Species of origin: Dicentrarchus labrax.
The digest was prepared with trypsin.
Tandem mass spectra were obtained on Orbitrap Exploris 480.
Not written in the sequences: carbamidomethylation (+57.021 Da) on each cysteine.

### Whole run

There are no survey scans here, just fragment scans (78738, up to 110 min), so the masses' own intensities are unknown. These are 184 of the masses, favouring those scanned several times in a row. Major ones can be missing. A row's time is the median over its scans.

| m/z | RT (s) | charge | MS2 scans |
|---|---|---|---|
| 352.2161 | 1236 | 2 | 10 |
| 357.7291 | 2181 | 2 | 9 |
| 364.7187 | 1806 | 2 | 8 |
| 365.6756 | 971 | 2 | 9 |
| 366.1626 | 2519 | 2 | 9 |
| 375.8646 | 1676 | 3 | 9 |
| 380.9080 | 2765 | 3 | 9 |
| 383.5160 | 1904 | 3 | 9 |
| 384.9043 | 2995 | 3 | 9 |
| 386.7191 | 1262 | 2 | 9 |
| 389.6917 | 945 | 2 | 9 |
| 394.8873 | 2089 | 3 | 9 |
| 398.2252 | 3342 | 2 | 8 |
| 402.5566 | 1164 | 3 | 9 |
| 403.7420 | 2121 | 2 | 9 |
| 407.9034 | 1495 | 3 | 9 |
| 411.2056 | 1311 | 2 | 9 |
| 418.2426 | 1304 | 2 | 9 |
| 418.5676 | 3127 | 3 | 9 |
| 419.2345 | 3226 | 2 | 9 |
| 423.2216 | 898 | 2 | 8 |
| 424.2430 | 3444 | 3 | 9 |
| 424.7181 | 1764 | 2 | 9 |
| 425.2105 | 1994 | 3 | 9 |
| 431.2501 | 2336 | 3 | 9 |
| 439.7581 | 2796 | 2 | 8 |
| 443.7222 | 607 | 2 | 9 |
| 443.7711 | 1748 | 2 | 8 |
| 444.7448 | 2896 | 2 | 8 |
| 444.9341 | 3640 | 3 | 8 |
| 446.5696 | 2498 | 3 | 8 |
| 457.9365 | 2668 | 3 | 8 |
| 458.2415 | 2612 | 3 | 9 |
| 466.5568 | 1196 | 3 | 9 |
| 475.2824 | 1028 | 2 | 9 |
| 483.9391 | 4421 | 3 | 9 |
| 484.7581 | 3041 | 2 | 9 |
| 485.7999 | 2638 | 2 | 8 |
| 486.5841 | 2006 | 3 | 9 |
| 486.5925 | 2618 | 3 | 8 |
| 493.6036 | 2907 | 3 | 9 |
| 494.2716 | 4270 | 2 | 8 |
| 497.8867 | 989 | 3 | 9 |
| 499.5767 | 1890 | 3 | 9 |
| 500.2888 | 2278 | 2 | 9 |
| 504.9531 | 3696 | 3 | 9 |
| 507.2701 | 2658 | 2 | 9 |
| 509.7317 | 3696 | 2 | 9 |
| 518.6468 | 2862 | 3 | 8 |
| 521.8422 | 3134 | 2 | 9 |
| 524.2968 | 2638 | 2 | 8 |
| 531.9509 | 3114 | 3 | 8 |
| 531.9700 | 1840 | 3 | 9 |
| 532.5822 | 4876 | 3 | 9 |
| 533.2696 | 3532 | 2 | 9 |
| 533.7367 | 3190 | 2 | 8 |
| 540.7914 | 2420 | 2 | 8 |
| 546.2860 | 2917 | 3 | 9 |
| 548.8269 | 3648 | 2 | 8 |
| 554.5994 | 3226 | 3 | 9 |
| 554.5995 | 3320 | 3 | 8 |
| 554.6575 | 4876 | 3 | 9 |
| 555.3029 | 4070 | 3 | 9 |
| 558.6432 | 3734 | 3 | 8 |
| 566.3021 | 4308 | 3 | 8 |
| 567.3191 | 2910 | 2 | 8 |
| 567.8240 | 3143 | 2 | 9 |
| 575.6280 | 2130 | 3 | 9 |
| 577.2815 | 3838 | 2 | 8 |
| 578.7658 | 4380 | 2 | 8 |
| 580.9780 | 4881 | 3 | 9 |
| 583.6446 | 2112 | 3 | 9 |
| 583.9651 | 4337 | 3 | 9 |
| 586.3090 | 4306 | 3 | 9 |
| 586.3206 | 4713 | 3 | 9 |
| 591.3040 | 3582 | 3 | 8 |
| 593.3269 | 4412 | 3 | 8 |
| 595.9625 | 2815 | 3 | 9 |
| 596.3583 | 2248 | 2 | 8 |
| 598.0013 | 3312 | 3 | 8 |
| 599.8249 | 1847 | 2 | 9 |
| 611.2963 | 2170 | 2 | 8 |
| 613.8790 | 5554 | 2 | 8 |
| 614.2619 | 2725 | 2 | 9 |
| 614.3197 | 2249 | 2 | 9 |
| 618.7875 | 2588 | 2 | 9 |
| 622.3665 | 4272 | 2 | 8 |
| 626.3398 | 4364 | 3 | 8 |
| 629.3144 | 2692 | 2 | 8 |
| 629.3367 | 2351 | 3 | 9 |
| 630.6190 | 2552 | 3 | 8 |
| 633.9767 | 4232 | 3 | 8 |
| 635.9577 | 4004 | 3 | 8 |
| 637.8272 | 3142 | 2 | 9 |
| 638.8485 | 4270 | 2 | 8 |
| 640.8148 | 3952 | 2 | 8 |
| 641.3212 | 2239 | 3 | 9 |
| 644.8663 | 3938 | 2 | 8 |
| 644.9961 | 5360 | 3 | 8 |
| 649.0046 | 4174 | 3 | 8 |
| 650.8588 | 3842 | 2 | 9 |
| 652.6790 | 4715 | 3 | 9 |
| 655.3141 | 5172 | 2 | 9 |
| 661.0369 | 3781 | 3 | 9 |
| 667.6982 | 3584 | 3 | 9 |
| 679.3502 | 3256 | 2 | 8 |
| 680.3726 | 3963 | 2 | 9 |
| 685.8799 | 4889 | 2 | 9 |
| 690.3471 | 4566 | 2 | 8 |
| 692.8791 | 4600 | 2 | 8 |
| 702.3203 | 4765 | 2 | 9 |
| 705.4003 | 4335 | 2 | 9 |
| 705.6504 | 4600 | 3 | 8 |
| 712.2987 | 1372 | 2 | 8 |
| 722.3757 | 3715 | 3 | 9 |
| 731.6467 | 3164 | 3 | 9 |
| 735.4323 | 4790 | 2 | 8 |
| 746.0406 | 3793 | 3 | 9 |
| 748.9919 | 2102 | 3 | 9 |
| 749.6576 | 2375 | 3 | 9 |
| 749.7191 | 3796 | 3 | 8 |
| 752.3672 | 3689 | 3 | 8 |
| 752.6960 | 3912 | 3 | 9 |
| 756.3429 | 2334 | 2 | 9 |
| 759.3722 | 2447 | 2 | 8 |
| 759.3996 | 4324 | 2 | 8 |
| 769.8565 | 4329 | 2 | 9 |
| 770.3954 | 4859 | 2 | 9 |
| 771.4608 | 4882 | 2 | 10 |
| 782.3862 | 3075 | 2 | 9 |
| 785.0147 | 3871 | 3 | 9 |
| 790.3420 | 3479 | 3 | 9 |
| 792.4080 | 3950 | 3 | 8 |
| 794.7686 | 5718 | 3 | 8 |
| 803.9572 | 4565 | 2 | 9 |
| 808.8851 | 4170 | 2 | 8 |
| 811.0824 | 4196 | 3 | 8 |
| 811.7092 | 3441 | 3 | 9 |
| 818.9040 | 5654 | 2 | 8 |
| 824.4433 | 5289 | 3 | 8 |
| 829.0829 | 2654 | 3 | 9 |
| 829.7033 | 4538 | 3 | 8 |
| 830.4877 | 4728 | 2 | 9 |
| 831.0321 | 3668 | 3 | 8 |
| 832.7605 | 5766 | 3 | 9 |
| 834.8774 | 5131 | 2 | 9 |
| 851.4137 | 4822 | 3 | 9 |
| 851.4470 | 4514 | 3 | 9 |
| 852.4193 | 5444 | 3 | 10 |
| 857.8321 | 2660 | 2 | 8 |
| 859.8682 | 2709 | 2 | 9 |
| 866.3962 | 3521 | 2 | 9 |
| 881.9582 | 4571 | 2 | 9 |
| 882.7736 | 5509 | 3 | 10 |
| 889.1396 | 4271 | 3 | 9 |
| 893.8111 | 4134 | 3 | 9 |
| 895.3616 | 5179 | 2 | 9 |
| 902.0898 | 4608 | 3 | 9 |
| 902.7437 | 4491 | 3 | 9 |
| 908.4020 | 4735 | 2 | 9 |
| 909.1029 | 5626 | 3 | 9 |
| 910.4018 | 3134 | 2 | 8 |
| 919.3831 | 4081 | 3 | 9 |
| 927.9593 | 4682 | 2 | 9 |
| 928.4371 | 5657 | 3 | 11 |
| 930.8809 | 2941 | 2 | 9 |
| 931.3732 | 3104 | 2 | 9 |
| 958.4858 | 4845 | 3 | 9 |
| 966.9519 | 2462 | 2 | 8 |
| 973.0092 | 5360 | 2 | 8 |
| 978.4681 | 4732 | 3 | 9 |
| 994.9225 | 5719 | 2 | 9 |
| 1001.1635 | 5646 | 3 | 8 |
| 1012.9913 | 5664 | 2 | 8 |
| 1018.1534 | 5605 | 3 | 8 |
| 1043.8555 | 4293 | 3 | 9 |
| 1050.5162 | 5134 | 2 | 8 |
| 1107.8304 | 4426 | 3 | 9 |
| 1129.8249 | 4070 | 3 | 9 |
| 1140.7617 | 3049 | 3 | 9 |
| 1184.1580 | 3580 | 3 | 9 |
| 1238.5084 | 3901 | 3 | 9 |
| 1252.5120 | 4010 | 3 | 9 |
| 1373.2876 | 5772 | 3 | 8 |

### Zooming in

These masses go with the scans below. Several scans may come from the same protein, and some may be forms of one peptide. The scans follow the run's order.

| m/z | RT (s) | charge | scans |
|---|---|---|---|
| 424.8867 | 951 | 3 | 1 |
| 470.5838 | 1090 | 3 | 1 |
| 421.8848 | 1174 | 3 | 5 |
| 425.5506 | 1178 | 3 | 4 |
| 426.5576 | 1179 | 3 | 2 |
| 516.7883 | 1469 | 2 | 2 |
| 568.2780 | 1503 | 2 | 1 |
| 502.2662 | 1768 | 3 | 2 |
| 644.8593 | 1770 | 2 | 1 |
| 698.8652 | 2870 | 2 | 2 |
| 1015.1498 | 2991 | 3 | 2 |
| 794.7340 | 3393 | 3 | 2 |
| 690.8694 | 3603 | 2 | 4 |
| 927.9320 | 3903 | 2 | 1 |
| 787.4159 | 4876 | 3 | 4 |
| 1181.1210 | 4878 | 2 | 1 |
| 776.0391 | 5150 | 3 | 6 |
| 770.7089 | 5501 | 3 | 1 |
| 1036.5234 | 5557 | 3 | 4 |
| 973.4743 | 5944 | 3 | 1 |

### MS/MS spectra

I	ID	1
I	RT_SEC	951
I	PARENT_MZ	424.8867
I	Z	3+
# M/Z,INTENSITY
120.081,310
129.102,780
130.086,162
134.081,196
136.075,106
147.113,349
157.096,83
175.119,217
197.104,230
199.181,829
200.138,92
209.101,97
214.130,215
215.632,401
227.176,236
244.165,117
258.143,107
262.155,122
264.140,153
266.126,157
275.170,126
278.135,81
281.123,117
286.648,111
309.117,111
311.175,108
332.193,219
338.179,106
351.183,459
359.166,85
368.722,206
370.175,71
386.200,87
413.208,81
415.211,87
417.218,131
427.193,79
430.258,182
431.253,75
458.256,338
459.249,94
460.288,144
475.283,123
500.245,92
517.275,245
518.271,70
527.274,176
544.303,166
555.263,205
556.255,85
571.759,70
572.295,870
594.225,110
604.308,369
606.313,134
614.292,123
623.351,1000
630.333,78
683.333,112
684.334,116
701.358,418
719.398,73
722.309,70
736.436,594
Proposed peptides:
  GRPFNPSNQQK (0.99)
From: Complement C1q B chain (c1qb, A0A8C4EPF4)
What each peak is: [(120.081, "imm F"), (129.102, "y1-H2O"), (130.086, "y1-NH3"), (147.113, "y1"), (197.104, "b2-NH3"), (214.130, "b2"), (258.143, "y2-NH3"), (275.170, "y2"), (278.135, "b5-NH3^2+"), (286.648, "b5^2+"), (351.183, "y6^2+"), (370.175, "b7-NH3^2+"), (386.200, "y3-NH3"), (427.193, "internal PSNQ"), (430.258, "a4"), (458.256, "b4"), (500.245, "y4-NH3"), (517.275, "y4"), (544.303, "a5"), (555.263, "b5-NH3"), (572.295, "b5"), (604.308, "y5"), (684.334, "y6-NH3"), (701.358, "y6")]

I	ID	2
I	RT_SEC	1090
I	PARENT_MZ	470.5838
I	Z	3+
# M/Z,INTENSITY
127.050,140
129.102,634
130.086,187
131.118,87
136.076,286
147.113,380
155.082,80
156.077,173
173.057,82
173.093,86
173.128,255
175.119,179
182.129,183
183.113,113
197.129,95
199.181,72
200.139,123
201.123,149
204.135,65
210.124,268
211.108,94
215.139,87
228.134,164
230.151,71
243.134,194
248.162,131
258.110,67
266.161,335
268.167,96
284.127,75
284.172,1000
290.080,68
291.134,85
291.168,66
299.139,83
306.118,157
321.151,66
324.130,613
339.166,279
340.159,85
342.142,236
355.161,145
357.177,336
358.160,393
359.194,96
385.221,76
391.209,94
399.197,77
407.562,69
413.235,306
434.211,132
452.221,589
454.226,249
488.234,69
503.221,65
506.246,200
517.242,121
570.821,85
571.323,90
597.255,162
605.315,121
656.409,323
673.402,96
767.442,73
Proposed peptides:
  GDPGEAVQPVKGQK (0.90)
From: Complement C1q B chain (c1qb, A0A8C4EPF4)
What each peak is: [(129.102, "y1-H2O"), (130.086, "y1-NH3"), (147.113, "y1"), (173.057, "b2"), (413.235, "y12^3+"), (570.821, "y11^2+"), (571.323, "y11^2+ iso1"), (656.409, "y6"), (767.442, "y7-NH3")]

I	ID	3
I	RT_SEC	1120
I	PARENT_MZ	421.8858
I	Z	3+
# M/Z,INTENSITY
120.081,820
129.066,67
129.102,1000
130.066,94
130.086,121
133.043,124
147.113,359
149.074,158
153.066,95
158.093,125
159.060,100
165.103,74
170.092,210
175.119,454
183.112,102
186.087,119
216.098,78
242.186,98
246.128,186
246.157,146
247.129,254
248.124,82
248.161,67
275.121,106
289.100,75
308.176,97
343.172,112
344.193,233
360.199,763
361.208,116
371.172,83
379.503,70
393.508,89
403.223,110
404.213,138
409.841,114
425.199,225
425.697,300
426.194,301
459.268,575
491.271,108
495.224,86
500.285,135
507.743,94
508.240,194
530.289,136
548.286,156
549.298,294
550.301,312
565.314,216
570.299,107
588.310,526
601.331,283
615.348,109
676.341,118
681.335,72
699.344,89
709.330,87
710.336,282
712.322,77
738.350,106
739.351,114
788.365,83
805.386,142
Proposed peptides:
  KSQFGQEVNAR (0.99)
From: a variant or close relative of Apolipoprotein A-IV (A0A8C4DD04)
What each peak is: [(120.081, "imm F"), (158.093, "y1-NH3"), (175.119, "y1"), (246.157, "y2"), (343.172, "y3-NH3"), (344.193, "b3"), (360.199, "y3"), (459.268, "y4"), (548.286, "b5"), (570.299, "y5-H2O"), (588.310, "y5"), (676.341, "b6"), (699.344, "y6-NH3"), (788.365, "b7-NH3"), (805.386, "b7")]

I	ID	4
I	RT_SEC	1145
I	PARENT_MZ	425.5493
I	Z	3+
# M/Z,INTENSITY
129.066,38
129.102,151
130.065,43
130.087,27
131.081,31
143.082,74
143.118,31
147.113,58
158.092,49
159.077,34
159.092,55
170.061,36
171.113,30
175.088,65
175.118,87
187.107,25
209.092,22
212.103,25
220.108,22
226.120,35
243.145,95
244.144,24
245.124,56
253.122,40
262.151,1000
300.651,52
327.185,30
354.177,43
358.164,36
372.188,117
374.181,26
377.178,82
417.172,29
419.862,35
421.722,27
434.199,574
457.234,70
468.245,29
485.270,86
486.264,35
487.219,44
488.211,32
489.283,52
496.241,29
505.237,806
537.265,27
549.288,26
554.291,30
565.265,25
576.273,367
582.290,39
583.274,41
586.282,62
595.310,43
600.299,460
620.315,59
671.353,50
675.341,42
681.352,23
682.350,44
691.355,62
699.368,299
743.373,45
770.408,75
Proposed peptides:
  NKEIDVAAGDSR (0.75)
What each peak is: [(129.066, "internal AG"), (143.082, "internal AA"), (143.118, "internal VA-CO"), (158.092, "y1-NH3"), (171.113, "internal VA"), (175.118, "y1"), (209.092, "y4-NH3^2+"), (226.120, "b2-NH3"), (243.145, "b2"), (244.144, "y2-H2O"), (245.124, "y2-NH3"), (253.122, "y5^2+"), (262.151, "y2"), (300.651, "b5^2+"), (354.177, "b3-H2O"), (358.164, "internal EID"), (372.188, "b3"), (377.178, "y3"), (417.172, "y4-NH3"), (434.199, "y4"), (468.245, "b4-NH3"), (485.270, "b4"), (488.211, "y5-NH3"), (505.237, "y5"), (576.273, "y6"), (582.290, "b5-H2O"), (583.274, "b5-NH3"), (600.299, "b5"), (675.341, "y7"), (681.352, "b6-H2O"), (699.368, "b6"), (770.408, "b7")]

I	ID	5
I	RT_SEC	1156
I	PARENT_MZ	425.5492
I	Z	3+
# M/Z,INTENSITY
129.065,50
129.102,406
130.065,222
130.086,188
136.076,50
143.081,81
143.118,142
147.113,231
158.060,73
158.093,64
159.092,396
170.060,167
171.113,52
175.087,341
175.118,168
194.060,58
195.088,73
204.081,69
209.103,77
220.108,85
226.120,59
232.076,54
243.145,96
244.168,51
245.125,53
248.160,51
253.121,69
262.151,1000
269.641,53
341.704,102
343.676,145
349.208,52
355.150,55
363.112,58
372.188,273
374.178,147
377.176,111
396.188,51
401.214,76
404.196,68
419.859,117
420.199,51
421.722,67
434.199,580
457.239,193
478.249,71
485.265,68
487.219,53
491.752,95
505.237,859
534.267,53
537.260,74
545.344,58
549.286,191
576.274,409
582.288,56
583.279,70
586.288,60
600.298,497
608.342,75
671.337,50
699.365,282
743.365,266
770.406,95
Proposed peptides:
  NKEIDVAAGDSR (0.75)
What each peak is: [(129.065, "internal AG"), (143.081, "internal AA"), (143.118, "internal VA-CO"), (158.093, "y1-NH3"), (171.113, "internal VA"), (175.118, "y1"), (226.120, "b2-NH3"), (243.145, "b2"), (245.125, "y2-NH3"), (253.121, "y5^2+"), (262.151, "y2"), (372.188, "b3"), (377.176, "y3"), (434.199, "y4"), (485.265, "b4"), (487.219, "y5-H2O"), (505.237, "y5"), (576.274, "y6"), (582.288, "b5-H2O"), (583.279, "b5-NH3"), (600.298, "b5"), (699.365, "b6"), (770.406, "b7")]

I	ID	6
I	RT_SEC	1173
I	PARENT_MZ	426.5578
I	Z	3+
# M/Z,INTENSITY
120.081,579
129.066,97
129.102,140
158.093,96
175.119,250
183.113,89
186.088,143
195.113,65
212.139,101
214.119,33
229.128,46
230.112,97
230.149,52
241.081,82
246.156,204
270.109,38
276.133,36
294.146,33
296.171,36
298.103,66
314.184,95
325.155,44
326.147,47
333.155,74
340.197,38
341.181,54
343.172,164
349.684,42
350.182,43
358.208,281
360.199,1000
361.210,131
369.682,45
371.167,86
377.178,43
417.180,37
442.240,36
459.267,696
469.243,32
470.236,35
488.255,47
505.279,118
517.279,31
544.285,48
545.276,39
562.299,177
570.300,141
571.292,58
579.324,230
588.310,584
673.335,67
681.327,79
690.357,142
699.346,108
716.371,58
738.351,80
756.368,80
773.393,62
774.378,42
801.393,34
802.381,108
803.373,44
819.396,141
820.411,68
Against scan 3, the neutral mass is about 14.02 Da heavier. Recurring here: scan 3's y1, y2, y3, y4 and y5. Shifted by that mass: that scan's b3 to 358.208, b5 to 562.299, b6 to 690.357, b7 to 819.396.
Proposed peptides:
  K(me)SQFGQEVNAR (0.65)
From: a variant or close relative of Apolipoprotein A-IV (A0A8C4DD04), if the peptide is right
What each peak is: [(120.081, "imm F"), (158.093, "y1-NH3"), (175.119, "y1"), (186.088, "internal GQ"), (212.139, "b2-H2O"), (214.119, "internal VN"), (229.128, "y2-NH3"), (230.149, "b2"), (246.156, "y2"), (276.133, "internal QF"), (333.155, "internal QFG"), (340.197, "b3-H2O"), (341.181, "b3-NH3"), (343.172, "y3-NH3"), (349.684, "y6-H2O^2+"), (358.208, "b3"), (360.199, "y3"), (442.240, "y4-NH3"), (459.267, "y4"), (488.255, "b4-NH3"), (505.279, "b4"), (544.285, "b5-H2O"), (545.276, "b5-NH3"), (562.299, "b5"), (570.300, "y5-H2O"), (588.310, "y5"), (673.335, "b6-NH3"), (690.357, "b6"), (699.346, "y6-NH3"), (716.371, "y6"), (756.368, "y7-NH3"), (773.393, "y7"), (801.393, "b7-H2O"), (819.396, "b7")]

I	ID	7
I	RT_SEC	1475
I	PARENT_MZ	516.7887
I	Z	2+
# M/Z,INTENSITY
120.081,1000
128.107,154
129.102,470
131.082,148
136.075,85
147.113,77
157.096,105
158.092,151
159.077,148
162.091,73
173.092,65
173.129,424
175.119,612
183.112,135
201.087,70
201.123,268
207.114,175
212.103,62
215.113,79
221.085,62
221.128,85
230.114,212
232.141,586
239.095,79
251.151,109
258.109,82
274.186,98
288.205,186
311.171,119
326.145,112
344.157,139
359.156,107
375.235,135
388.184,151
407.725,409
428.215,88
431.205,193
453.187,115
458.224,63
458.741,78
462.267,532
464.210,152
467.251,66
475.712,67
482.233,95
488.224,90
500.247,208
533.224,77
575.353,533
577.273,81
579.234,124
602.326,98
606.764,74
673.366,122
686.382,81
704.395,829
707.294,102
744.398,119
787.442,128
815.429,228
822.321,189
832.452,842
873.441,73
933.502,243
Proposed peptides:
  VTQELSTVR (0.99)
From: a variant or close relative of Apolipoprotein A-IV (A0A8C4DD04)
What each peak is: [(158.092, "y1-NH3"), (173.129, "a2"), (175.119, "y1"), (183.112, "b2-H2O"), (201.123, "b2"), (212.103, "internal TQ-H2O"), (230.114, "internal TQ"), (258.109, "internal QE"), (274.186, "y2"), (311.171, "b3-H2O"), (359.156, "internal TQE"), (375.235, "y3"), (407.725, "y7-H2O^2+"), (458.224, "b4"), (458.741, "y8-NH3^2+"), (462.267, "y4"), (467.251, "y8^2+"), (575.353, "y5"), (686.382, "y6-H2O"), (704.395, "y6"), (815.429, "y7-NH3"), (832.452, "y7"), (933.502, "y8")]
Probably co-isolated: FSTFDKDQDSSDR/3 at m/z 516.56, with y4 464.210, y5 579.234, y6 707.294, y7 822.321

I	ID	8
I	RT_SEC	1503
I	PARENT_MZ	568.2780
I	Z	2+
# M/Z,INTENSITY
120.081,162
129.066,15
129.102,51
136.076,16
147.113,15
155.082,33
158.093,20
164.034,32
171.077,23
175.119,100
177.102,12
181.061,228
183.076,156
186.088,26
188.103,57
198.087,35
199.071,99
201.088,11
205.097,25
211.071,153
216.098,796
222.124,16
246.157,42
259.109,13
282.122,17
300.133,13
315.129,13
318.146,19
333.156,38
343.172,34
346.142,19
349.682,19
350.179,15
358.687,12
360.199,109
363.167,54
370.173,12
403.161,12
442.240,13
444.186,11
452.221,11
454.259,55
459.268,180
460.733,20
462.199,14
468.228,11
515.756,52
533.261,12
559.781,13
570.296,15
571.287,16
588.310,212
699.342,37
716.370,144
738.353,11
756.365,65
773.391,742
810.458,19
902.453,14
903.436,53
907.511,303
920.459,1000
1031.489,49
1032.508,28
Against scan 3, this peptide measures about 128.09 Da lighter. Recurring here: that scan's y1, y2, y3, y4 and y5. Shifted by that mass: scan 3's b3 to 216.098 (b2 here).
Proposed peptides:
  SQFGQEVNAR (0.99)
From: a variant or close relative of Apolipoprotein A-IV (A0A8C4DD04)
What each peak is: [(120.081, "imm F"), (158.093, "y1-NH3"), (175.119, "y1"), (177.102, "internal FG-CO"), (186.088, "internal GQ"), (188.103, "a2"), (198.087, "b2-H2O"), (199.071, "b2-NH3"), (205.097, "internal FG"), (216.098, "b2"), (246.157, "y2"), (315.129, "internal GQE"), (333.156, "internal QFG"), (343.172, "y3-NH3"), (346.142, "b3-NH3"), (349.682, "y6-H2O^2+"), (350.179, "y6-NH3^2+"), (358.687, "y6^2+"), (360.199, "y3"), (363.167, "b3"), (403.161, "b4-NH3"), (442.240, "y4-NH3"), (452.221, "y8-NH3^2+"), (459.268, "y4"), (460.733, "y8^2+"), (462.199, "internal FGQE"), (515.756, "y9-H2O^2+"), (570.296, "y5-H2O"), (571.287, "y5-NH3"), (588.310, "y5"), (699.342, "y6-NH3"), (716.370, "y6"), (756.365, "y7-NH3"), (773.391, "y7"), (902.453, "y8-H2O"), (903.436, "y8-NH3"), (920.459, "y8"), (1031.489, "y9-NH3")]

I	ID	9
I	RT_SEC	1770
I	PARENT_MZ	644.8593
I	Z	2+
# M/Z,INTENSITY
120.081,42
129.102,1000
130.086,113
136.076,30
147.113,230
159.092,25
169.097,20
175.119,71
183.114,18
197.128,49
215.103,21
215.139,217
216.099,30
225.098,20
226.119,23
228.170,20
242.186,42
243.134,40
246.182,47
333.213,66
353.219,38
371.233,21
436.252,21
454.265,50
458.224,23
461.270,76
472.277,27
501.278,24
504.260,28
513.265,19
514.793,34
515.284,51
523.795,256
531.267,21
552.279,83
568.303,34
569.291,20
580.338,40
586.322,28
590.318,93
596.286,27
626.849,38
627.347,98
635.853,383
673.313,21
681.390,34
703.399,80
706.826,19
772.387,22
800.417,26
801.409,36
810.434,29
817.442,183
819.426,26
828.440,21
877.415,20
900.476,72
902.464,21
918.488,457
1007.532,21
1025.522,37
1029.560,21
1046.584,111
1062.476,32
Proposed peptides:
  ELKTNLEQSVK (0.99)
From: a variant or close relative of Apolipoprotein A-IV (A0A8C4DD04)
What each peak is: [(129.102, "y1-H2O"), (130.086, "y1-NH3"), (147.113, "y1"), (215.139, "a2"), (216.099, "internal TN"), (228.170, "y2-H2O"), (242.186, "internal LK"), (243.134, "b2"), (246.182, "y2"), (333.213, "y3"), (353.219, "b3-H2O"), (371.233, "b3"), (454.265, "b4-H2O"), (458.224, "internal TNLE"), (461.270, "y4"), (472.277, "b4"), (513.265, "b9-H2O^2+"), (514.793, "y9-H2O^2+"), (515.284, "y9-NH3^2+"), (523.795, "y9^2+"), (568.303, "b5-H2O"), (569.291, "b5-NH3"), (580.338, "y10^2+"), (586.322, "b5"), (590.318, "y5"), (635.853, "precursor-H2O^2+"), (681.390, "b6-H2O"), (703.399, "y6"), (800.417, "y7-NH3"), (810.434, "b7-H2O"), (817.442, "y7"), (828.440, "b7"), (900.476, "y8-H2O"), (918.488, "y8"), (1025.522, "b9-H2O"), (1029.560, "y9-NH3"), (1046.584, "y9")]

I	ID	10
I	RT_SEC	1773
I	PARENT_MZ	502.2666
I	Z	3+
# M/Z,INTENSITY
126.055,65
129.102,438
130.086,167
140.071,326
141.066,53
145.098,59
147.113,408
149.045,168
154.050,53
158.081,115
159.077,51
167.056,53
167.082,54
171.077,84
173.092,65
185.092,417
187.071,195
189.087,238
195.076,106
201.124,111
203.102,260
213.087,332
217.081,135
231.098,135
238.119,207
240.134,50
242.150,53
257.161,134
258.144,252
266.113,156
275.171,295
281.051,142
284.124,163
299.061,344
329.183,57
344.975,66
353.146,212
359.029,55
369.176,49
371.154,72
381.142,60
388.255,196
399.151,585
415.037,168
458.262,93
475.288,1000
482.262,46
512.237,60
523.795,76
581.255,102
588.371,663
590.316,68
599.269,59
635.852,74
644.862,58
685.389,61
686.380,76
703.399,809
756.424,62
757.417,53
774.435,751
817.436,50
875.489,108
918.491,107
Relative to scan 9, the neutral mass is about 216.07 Da heavier. Recurring here: that scan's y1, y5, y6, y7, y8 and y9^2+.
Proposed peptides:
  SEELKTNLEQSVK (0.99)
From: a variant or close relative of Apolipoprotein A-IV (A0A8C4DD04)
What each peak is: [(129.102, "y1-H2O"), (130.086, "y1-NH3"), (147.113, "y1"), (189.087, "a2"), (217.081, "b2"), (523.795, "y9^2+"), (590.316, "y5"), (635.852, "y11-H2O^2+"), (644.862, "y11^2+"), (685.389, "y6-H2O"), (686.380, "y6-NH3"), (703.399, "y6"), (817.436, "y7"), (918.491, "y8")]
Probably co-isolated: ETADLSLQK/2 at m/z 502.77, with b2 231.098, y2 275.171, y3 388.255, y4 475.288, y5 588.371, y7 774.435, y8 875.489

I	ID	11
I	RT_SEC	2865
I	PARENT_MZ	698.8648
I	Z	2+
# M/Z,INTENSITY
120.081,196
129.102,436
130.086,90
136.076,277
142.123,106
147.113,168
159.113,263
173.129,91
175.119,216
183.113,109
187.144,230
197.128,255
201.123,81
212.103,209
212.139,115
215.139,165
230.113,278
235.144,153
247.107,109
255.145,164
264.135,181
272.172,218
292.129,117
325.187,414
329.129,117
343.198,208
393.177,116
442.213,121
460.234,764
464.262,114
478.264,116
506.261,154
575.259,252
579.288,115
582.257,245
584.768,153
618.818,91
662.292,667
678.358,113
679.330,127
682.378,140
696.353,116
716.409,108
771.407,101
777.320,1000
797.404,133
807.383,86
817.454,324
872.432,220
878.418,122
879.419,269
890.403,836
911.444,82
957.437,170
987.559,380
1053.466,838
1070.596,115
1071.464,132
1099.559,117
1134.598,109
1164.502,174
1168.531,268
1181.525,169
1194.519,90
Proposed peptides:
  VYM(ox)GLTNVNTLR (0.90)
From: complement subcomponent C1r (A0A8C4F451)
What each peak is: [(136.076, "imm Y"), (175.119, "y1"), (235.144, "a2"), (716.409, "y6"), (817.454, "y7"), (987.559, "y9"), (1070.596, "y10-CH4SO"), (1134.598, "y10")]

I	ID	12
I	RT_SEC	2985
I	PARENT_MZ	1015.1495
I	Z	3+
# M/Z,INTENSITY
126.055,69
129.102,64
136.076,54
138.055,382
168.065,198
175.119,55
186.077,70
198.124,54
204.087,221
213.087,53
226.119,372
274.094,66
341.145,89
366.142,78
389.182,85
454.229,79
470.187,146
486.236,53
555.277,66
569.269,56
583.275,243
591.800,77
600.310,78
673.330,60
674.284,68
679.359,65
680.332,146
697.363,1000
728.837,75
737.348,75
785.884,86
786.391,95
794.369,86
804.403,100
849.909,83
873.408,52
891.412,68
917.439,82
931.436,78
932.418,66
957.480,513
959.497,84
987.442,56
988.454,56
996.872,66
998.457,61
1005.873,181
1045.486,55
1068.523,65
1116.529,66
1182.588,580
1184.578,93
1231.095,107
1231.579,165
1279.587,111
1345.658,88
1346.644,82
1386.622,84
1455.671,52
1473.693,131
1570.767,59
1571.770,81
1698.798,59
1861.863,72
Proposed peptides:
  LPDQEPPMHGGVQSPQYPQPYPPNQNK (0.99)
From: complement subcomponent C1r (A0A8C4F451)
What each peak is: [(129.102, "y1-H2O"), (136.076, "imm Y"), (198.124, "internal PQ-CO"), (213.087, "internal PD"), (226.119, "internal PQ"), (341.145, "internal PDQ"), (389.182, "internal PQY"), (454.229, "b4"), (470.187, "internal PDQE"), (486.236, "y4-NH3"), (555.277, "a5"), (583.275, "b5"), (591.800, "y10^2+"), (600.310, "y5"), (673.330, "y11^2+"), (680.332, "b6"), (697.363, "y6"), (728.837, "b14-NH3^2+"), (737.348, "b14^2+"), (785.884, "b15^2+"), (786.391, "b15^2+ iso1"), (849.909, "b16^2+"), (931.436, "b17^2+"), (957.480, "y8"), (1045.486, "b9"), (1068.523, "y19^2+"), (1182.588, "y10"), (1231.095, "y22^2+"), (1345.658, "y11"), (1455.671, "b14-H2O"), (1473.693, "b14"), (1570.767, "y13"), (1571.770, "y13 iso1"), (1698.798, "b16"), (1861.863, "b17")]

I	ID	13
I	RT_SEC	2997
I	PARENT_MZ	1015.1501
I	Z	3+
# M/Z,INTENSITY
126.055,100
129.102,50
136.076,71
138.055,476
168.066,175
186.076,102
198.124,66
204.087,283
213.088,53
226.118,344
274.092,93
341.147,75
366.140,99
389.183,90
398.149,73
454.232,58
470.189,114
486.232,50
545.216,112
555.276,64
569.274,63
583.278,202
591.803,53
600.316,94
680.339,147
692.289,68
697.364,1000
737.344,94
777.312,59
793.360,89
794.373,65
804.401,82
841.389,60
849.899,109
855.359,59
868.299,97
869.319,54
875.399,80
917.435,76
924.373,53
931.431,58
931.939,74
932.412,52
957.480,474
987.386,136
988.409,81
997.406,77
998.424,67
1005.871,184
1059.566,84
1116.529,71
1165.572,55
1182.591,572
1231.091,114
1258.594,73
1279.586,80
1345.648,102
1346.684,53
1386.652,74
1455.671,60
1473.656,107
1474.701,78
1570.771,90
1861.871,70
The same precursor as scan 12 and at about the same time. Shared peaks include that scan's y5, y6, y8, y10, y10^2+, y11, y13 and y22^2+.
Proposed peptides:
  LPDQEPPMHGGVQSPQYPQPYPPNQNK (0.90)
From: complement subcomponent C1r (A0A8C4F451)
What each peak is: [(129.102, "y1-H2O"), (136.076, "imm Y"), (198.124, "internal PQ-CO"), (213.088, "internal PD"), (226.118, "internal PQ"), (341.147, "internal PDQ"), (389.183, "internal PQY"), (454.232, "b4"), (470.189, "internal PDQE"), (486.232, "y4-NH3"), (555.276, "a5"), (569.274, "internal PYPPN"), (583.278, "b5"), (591.803, "y10^2+"), (600.316, "y5"), (680.339, "y6-NH3"), (697.364, "y6"), (737.344, "b14^2+"), (841.389, "b16-NH3^2+"), (849.899, "b16^2+"), (931.431, "b17^2+"), (931.939, "b17^2+ iso1"), (957.480, "y8"), (1165.572, "y10-NH3"), (1182.591, "y10"), (1231.091, "y22^2+"), (1258.594, "b12"), (1345.648, "y11"), (1386.652, "b13"), (1455.671, "b14-H2O"), (1570.771, "y13"), (1861.871, "b17")]

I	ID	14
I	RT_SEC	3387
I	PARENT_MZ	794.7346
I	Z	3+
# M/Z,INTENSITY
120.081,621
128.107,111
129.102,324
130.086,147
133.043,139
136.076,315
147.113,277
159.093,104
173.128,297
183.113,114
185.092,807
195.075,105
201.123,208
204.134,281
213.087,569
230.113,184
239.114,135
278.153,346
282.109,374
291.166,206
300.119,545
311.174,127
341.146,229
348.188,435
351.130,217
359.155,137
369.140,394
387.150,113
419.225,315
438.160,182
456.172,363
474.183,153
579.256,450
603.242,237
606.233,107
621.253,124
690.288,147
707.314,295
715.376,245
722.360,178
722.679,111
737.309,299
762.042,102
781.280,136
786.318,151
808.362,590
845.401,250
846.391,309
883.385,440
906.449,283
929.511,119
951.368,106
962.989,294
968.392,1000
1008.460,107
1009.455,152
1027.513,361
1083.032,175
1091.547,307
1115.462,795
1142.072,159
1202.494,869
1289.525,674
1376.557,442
Proposed peptides:
  VTQELSTVRDKLEPYTEDMK (0.90)
From: a variant or close relative of Apolipoprotein A-IV (A0A8C4DD04)
What each peak is: [(129.102, "y1-H2O"), (130.086, "y1-NH3"), (136.076, "imm Y"), (147.113, "y1"), (173.128, "a2"), (183.113, "b2-H2O"), (201.123, "b2"), (278.153, "y2"), (311.174, "b3-H2O"), (341.146, "internal TQE-H2O"), (359.155, "internal TQE"), (883.385, "y7"), (906.449, "y15^2+"), (962.989, "y16^2+"), (1027.513, "y17^2+"), (1083.032, "y18-NH3^2+"), (1091.547, "y18^2+"), (1142.072, "y19^2+")]

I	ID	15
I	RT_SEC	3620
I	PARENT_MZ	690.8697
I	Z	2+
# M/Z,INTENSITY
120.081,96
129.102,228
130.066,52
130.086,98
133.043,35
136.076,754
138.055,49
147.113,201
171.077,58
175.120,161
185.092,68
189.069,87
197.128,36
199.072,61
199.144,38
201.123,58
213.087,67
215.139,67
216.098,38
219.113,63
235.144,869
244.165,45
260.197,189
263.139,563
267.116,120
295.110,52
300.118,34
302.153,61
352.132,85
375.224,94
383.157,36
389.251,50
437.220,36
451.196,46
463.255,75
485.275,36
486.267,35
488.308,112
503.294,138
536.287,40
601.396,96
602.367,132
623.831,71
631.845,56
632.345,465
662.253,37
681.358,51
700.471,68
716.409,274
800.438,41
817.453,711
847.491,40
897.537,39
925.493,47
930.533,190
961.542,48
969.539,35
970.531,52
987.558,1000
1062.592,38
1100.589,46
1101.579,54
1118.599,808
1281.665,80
Compared with scan 11, this peptide measures about 15.99 Da lighter. The peaks in common include scan 11's y1, y6, y7 and y9. Shifted by that mass: scan 11's y10 to 1118.599.
Proposed peptides:
  VYMGLTNVNTLR (0.99)
From: complement subcomponent C1r (A0A8C4F451)
What each peak is: [(136.076, "imm Y"), (175.120, "y1"), (189.069, "internal MG"), (197.128, "internal LT-H2O"), (215.139, "internal LT"), (216.098, "internal TN"), (235.144, "a2"), (263.139, "b2"), (267.116, "internal YM-CO"), (295.110, "internal YM"), (302.153, "internal MGL"), (352.132, "internal YMG"), (389.251, "y3"), (451.196, "b4"), (486.267, "y4-NH3"), (503.294, "y4"), (602.367, "y5"), (716.409, "y6"), (817.453, "y7"), (930.533, "y8"), (969.539, "y9-H2O"), (970.531, "y9-NH3"), (987.558, "y9"), (1100.589, "y10-H2O"), (1101.579, "y10-NH3"), (1118.599, "y10"), (1281.665, "y11")]
Probably co-isolated: ESTTNM(ox)VILDIK/2 at m/z 690.36, with y1 147.113, y2 260.197, y3 375.224, y4 488.308, y5 601.396, y7 847.491, y8 961.542, y9 1062.592

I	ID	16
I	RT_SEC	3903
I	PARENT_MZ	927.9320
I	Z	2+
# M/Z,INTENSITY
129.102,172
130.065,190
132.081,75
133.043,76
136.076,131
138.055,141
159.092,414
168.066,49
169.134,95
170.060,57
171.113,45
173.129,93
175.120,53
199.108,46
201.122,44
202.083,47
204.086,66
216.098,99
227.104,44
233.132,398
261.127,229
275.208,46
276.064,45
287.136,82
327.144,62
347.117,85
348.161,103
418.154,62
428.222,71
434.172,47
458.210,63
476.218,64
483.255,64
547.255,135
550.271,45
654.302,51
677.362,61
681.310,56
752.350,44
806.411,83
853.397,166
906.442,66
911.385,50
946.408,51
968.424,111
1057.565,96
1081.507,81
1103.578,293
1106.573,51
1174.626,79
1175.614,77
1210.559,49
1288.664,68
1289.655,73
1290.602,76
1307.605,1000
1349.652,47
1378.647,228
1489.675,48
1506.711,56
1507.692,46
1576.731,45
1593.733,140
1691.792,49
Proposed peptides:
  M(ox)ISQAPELDTAMNFNR as its M+1 isotope (0.99)
From: Complement C1q B chain (c1qb, A0A8C4EPF4)
What each peak is: [(173.129, "internal IS-CO"), (175.120, "y1"), (199.108, "internal PE-CO"), (201.122, "internal IS"), (216.098, "internal SQ"), (227.104, "internal PE"), (233.132, "a2"), (261.127, "b2"), (287.136, "internal SQA"), (348.161, "b3"), (458.210, "b4-H2O"), (476.218, "b4"), (483.255, "b5-CH4SO"), (547.255, "b5"), (550.271, "y4"), (654.302, "y11^2+"), (681.310, "y5"), (752.350, "y6"), (853.397, "y7"), (968.424, "y8"), (1081.507, "y9"), (1210.559, "y10"), (1307.605, "y11"), (1378.647, "y12"), (1489.675, "y13-NH3"), (1506.711, "y13"), (1576.731, "y14-NH3"), (1593.733, "y14")]

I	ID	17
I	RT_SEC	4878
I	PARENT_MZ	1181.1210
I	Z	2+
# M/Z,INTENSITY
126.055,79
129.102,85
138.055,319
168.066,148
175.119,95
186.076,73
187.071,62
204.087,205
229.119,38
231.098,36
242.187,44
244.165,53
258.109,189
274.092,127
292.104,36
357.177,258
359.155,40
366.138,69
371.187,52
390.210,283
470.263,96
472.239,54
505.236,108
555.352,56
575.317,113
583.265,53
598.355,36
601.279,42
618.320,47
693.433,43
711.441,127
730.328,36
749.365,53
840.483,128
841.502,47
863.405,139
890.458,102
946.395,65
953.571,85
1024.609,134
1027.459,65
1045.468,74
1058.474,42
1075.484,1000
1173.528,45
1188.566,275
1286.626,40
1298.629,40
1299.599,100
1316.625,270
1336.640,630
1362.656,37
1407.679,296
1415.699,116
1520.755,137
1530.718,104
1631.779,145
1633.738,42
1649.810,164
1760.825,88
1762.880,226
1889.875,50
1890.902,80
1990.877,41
Proposed peptides:
  VEQLKLELAPYADSLDSEALR as its M+1 isotope (0.99)
From: a variant or close relative of Apolipoprotein A-IV (A0A8C4DD04)
What each peak is: [(175.119, "y1"), (229.119, "b2"), (357.177, "b3"), (470.263, "b4"), (575.317, "y5"), (598.355, "b5"), (693.433, "b6-H2O"), (711.441, "b6"), (840.483, "b7"), (890.458, "y8"), (953.571, "b8"), (1024.609, "b9"), (1336.640, "y12"), (1407.679, "y13"), (1520.755, "y14"), (1631.779, "y15-H2O"), (1649.810, "y15"), (1762.880, "y16")]

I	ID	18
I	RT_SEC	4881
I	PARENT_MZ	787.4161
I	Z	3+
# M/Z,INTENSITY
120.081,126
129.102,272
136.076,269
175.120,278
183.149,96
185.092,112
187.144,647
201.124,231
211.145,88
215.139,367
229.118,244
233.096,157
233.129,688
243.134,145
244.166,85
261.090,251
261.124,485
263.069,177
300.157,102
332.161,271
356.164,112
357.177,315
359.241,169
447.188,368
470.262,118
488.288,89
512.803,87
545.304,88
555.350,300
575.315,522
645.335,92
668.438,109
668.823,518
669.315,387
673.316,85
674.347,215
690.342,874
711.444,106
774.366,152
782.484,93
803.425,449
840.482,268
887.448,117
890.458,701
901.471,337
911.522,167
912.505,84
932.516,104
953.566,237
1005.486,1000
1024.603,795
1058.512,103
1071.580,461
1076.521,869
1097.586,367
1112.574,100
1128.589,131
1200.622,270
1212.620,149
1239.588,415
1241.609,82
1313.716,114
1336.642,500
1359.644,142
Proposed peptides:
  VEQLKLELAPYADSLDSEALR (0.99)
From: a variant or close relative of Apolipoprotein A-IV (A0A8C4DD04)
What each peak is: [(136.076, "imm Y"), (175.120, "y1"), (201.124, "a2"), (229.118, "b2"), (233.129, "internal PY-CO"), (243.134, "internal LE"), (261.124, "internal PY"), (332.161, "internal APY"), (357.177, "b3"), (359.241, "y3"), (447.188, "internal PYAD"), (470.262, "b4"), (488.288, "y4"), (512.803, "b9^2+"), (575.315, "y5"), (668.823, "y12^2+"), (673.316, "y6-NH3"), (690.342, "y6"), (711.444, "b6"), (803.425, "y7"), (840.482, "b7"), (890.458, "y8"), (953.566, "b8"), (1005.486, "y9"), (1024.603, "b9"), (1058.512, "y10-H2O"), (1076.521, "y10"), (1239.588, "y11"), (1336.642, "y12")]
Probably co-isolated: TLM(ox)DPIITEYYAK/2 at m/z 787.39, with b2 215.139, y6 774.366, y7 887.448, b8 901.471, y9 1097.586, y10 1212.620, y11 1359.644

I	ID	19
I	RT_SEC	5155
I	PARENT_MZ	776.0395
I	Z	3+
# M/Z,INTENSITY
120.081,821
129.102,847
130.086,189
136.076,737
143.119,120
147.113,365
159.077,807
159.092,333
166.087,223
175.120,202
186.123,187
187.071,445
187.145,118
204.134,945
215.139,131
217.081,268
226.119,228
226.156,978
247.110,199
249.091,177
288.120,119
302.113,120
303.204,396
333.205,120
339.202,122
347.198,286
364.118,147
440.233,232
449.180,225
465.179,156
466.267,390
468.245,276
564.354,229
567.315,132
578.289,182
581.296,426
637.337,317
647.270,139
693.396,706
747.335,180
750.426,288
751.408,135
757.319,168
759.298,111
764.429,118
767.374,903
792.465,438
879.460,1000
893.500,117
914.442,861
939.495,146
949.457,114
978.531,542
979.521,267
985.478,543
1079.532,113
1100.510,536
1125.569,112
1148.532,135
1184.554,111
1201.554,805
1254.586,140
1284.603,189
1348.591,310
Proposed peptides:
  DAPKPQLEVM(ox)TDAFWDYVGK (0.99)
From: Apolipoprotein A-IV (A0A8C4DD04)
What each peak is: [(120.081, "imm F"), (129.102, "y1-H2O"), (130.086, "y1-NH3"), (136.076, "imm Y"), (147.113, "y1"), (159.077, "a2"), (159.092, "imm W"), (186.123, "y2-H2O"), (187.071, "b2"), (204.134, "y2"), (217.081, "internal TD"), (226.119, "internal PQ"), (226.156, "internal PK"), (247.110, "internal VM(ox)"), (249.091, "internal M(ox)T"), (288.120, "internal TDA"), (302.113, "internal WD"), (303.204, "y3"), (339.202, "internal PQL"), (364.118, "internal M(ox)TD"), (440.233, "b8^2+"), (449.180, "internal FWD"), (465.179, "internal WDY"), (466.267, "y4"), (468.245, "internal PQLE"), (564.354, "internal PKPQL"), (567.315, "internal PQLEV"), (581.296, "y5"), (637.337, "b6"), (693.396, "internal PKPQLE"), (750.426, "b7"), (767.374, "y6"), (879.460, "b8"), (914.442, "y7"), (978.531, "b9"), (985.478, "y8"), (1100.510, "y9"), (1125.569, "b10"), (1201.554, "y10"), (1348.591, "y11")]

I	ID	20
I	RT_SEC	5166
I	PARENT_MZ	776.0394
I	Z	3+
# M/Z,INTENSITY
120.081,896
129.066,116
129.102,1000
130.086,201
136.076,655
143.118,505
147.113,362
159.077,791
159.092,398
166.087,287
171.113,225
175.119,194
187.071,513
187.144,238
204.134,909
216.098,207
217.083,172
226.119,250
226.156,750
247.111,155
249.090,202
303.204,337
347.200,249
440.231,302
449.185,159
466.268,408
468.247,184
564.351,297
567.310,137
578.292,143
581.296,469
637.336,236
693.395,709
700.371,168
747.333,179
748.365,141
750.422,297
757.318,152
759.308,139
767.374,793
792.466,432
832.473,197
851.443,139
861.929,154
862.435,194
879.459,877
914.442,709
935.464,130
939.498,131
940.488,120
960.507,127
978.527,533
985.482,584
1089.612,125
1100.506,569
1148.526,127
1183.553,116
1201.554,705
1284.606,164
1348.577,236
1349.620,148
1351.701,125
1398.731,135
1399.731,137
Same precursor as scan 19 and at about the same time. Shared peaks include that scan's y4, y5, y6, y7, y8, y9, y10 and y11.
Proposed peptides:
  DAPKPQLEVM(ox)TDAFWDYVGK (0.99)
From: Apolipoprotein A-IV (A0A8C4DD04)
What each peak is: [(120.081, "imm F"), (129.102, "y1-H2O"), (130.086, "y1-NH3"), (136.076, "imm Y"), (147.113, "y1"), (159.077, "a2"), (159.092, "imm W"), (187.071, "b2"), (204.134, "y2"), (217.083, "internal TD"), (226.119, "internal PQ"), (226.156, "internal PK"), (247.111, "internal VM(ox)"), (249.090, "internal M(ox)T"), (303.204, "y3"), (440.231, "b8^2+"), (449.185, "internal FWD"), (466.268, "y4"), (468.247, "internal PQLE"), (564.351, "internal PKPQL"), (567.310, "internal PQLEV"), (581.296, "y5"), (637.336, "b6"), (693.395, "internal PKPQLE"), (750.422, "b7"), (767.374, "y6"), (862.435, "b8-NH3"), (879.459, "b8"), (914.442, "y7"), (960.507, "b9-H2O"), (978.527, "b9"), (985.482, "y8"), (1100.506, "y9"), (1183.553, "y10-H2O"), (1201.554, "y10"), (1348.577, "y11")]

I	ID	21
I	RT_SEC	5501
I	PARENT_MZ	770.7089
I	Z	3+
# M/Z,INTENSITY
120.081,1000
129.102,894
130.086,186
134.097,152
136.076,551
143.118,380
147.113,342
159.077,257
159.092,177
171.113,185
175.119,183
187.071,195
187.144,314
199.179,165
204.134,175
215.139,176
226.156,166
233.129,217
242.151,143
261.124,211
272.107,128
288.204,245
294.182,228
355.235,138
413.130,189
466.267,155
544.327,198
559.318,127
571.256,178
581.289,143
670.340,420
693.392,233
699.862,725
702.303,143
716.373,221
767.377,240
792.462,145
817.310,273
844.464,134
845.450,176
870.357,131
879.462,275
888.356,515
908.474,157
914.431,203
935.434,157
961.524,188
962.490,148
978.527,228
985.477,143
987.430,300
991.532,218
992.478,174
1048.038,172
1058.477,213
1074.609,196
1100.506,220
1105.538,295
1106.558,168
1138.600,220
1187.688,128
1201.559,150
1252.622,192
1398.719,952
Against scan 20, this peptide measures about 15.99 Da lighter. The peaks in common include scan 20's y2, y4, y5, y6, y7, y8, y9 and y10.
Proposed peptides:
  DAPKPQLEVMTDAFWDYVGK (0.99)
From: Apolipoprotein A-IV (A0A8C4DD04)
What each peak is: [(120.081, "imm F"), (129.102, "y1-H2O"), (130.086, "y1-NH3"), (136.076, "imm Y"), (147.113, "y1"), (159.077, "a2"), (159.092, "imm W"), (187.071, "b2"), (204.134, "y2"), (466.267, "y4"), (581.289, "y5"), (693.392, "internal PKPQLE"), (767.377, "y6"), (879.462, "b8"), (914.431, "y7"), (978.527, "b9"), (985.477, "y8"), (1100.506, "y9"), (1201.559, "y10")]

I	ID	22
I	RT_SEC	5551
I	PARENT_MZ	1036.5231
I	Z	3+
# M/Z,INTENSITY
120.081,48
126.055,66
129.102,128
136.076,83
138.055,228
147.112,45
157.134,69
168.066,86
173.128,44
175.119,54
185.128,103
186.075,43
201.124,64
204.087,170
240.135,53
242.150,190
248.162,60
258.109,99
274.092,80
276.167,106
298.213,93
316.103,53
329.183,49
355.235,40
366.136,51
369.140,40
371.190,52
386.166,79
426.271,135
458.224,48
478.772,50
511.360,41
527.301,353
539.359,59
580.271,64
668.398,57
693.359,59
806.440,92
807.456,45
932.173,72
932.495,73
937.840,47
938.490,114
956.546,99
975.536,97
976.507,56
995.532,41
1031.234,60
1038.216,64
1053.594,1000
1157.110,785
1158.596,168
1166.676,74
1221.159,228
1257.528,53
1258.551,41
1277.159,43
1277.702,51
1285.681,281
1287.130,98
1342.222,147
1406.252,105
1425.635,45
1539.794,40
Proposed peptides:
  LTESADM(ox)ASTYAVSLQEQLPPAAQDLITK (0.60)
From: a variant or close relative of Apolipoprotein A-IV (A0A8C4DD04), if the peptide is right
What each peak is: [(129.102, "y1-H2O"), (136.076, "imm Y"), (147.112, "y1"), (240.135, "internal PAA"), (248.162, "y2"), (329.183, "internal SLQ"), (371.190, "internal LQE"), (386.166, "internal QEQ"), (458.224, "internal SLQE"), (478.772, "y9^2+"), (527.301, "y10^2+"), (580.271, "internal PPAAQD"), (956.546, "y9"), (1053.594, "y10"), (1166.676, "y11"), (1257.528, "b12"), (1277.702, "y12-NH3"), (1425.635, "b14-H2O")]

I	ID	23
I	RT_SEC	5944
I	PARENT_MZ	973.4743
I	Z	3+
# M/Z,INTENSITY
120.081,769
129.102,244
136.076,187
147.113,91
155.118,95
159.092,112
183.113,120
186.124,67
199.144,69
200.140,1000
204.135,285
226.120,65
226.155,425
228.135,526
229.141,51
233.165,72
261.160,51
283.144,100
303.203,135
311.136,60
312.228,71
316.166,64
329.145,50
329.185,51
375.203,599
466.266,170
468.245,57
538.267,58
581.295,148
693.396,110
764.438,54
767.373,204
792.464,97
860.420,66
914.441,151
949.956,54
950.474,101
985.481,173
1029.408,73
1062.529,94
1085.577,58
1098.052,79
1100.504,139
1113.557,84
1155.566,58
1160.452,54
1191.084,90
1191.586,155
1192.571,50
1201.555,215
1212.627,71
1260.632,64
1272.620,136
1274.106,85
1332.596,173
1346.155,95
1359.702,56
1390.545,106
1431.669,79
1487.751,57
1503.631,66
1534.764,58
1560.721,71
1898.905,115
Relative to scan 21, the neutral mass is about 608.30 Da heavier. Shared peaks include that scan's y2, y4, y5, y6, y7, y8, y9 and y10. Shifted by that mass: scan 21's b8 to 1487.751 (b13 here).
Proposed peptides:
  NLFYADAPKPQLEVMTDAFWDYVGK (0.99)
From: Apolipoprotein A-IV (A0A8C4DD04)
What each peak is: [(120.081, "imm F"), (129.102, "y1-H2O"), (136.076, "imm Y"), (147.113, "y1"), (159.092, "imm W"), (186.124, "y2-H2O"), (200.140, "a2"), (204.135, "y2"), (226.120, "internal PQ"), (226.155, "internal PK"), (228.135, "b2"), (233.165, "internal LF-CO"), (261.160, "internal LF"), (303.203, "y3"), (375.203, "b3"), (466.266, "y4"), (468.245, "internal PQLE"), (538.267, "b4"), (581.295, "y5"), (693.396, "internal PKPQLE"), (767.373, "y6"), (914.441, "y7"), (949.956, "y16^2+"), (985.481, "y8"), (1062.529, "y18^2+"), (1098.052, "y19^2+"), (1100.504, "y9"), (1155.566, "y20^2+"), (1191.084, "y21^2+"), (1191.586, "y21^2+ iso1"), (1201.555, "y10"), (1272.620, "y22^2+"), (1332.596, "y11"), (1346.155, "y23^2+"), (1431.669, "y12"), (1487.751, "b13"), (1560.721, "y13"), (1898.905, "y16")]

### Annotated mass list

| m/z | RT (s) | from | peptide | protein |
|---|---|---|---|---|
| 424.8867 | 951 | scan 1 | GRPFNPSNQQK | c1qb |
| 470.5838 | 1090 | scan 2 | GDPGEAVQPVKGQK | c1qb |
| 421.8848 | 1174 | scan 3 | KSQFGQEVNAR | a variant or close relative of Apolipoprotein A-IV (A0A8C4DD04) |
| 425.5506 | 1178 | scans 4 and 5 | NKEIDVAAGDSR (uncertain) | - |
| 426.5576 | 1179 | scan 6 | K(me)SQFGQEVNAR (uncertain) | a variant or close relative of Apolipoprotein A-IV (A0A8C4DD04), if the peptide is right |
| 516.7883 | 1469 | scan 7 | VTQELSTVR | a variant or close relative of Apolipoprotein A-IV (A0A8C4DD04) |
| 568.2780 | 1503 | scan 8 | SQFGQEVNAR | a variant or close relative of Apolipoprotein A-IV (A0A8C4DD04) |
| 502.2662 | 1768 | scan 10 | SEELKTNLEQSVK | a variant or close relative of Apolipoprotein A-IV (A0A8C4DD04) |
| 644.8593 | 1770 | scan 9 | ELKTNLEQSVK | a variant or close relative of Apolipoprotein A-IV (A0A8C4DD04) |
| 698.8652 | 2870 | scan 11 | VYM(ox)GLTNVNTLR | complement subcomponent C1r (A0A8C4F451) |
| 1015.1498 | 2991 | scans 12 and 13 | LPDQEPPMHGGVQSPQYPQPYPPNQNK | complement subcomponent C1r (A0A8C4F451) |
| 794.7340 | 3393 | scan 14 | VTQELSTVRDKLEPYTEDMK | a variant or close relative of Apolipoprotein A-IV (A0A8C4DD04) |
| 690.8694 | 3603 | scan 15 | VYMGLTNVNTLR | complement subcomponent C1r (A0A8C4F451) |
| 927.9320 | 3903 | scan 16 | M(ox)ISQAPELDTAMNFNR as its M+1 isotope | c1qb |
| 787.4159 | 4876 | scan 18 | VEQLKLELAPYADSLDSEALR | a variant or close relative of Apolipoprotein A-IV (A0A8C4DD04) |
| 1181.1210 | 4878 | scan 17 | VEQLKLELAPYADSLDSEALR as its M+1 isotope | a variant or close relative of Apolipoprotein A-IV (A0A8C4DD04) |
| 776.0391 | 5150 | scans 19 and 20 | DAPKPQLEVM(ox)TDAFWDYVGK | Apolipoprotein A-IV (A0A8C4DD04) |
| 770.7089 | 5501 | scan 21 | DAPKPQLEVMTDAFWDYVGK | Apolipoprotein A-IV (A0A8C4DD04) |
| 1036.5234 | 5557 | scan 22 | LTESADM(ox)ASTYAVSLQEQLPPAAQDLITK (uncertain) | a variant or close relative of Apolipoprotein A-IV (A0A8C4DD04), if the peptide is right |
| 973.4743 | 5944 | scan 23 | NLFYADAPKPQLEVMTDAFWDYVGK | Apolipoprotein A-IV (A0A8C4DD04) |

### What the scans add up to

- Scans 1, 2 and 16: 3 peptides of Complement C1q B chain (c1qb, A0A8C4EPF4). These scans cover residues 61-74, 108-118 and 126-141 of its 249 residues.
- Scans 3, 7, 8, 9, 10, 14, 17, 18, 19, 20, 21 and 23: 9 peptides of Apolipoprotein A-IV (A0A8C4DD04) or of its close relatives. Scans 6 and 22 may belong here too.
- Scans 11, 12, 13 and 15: 2 peptides of complement subcomponent C1r (A0A8C4F451). These scans cover residues 21-47 and 512-523 of its 704 residues.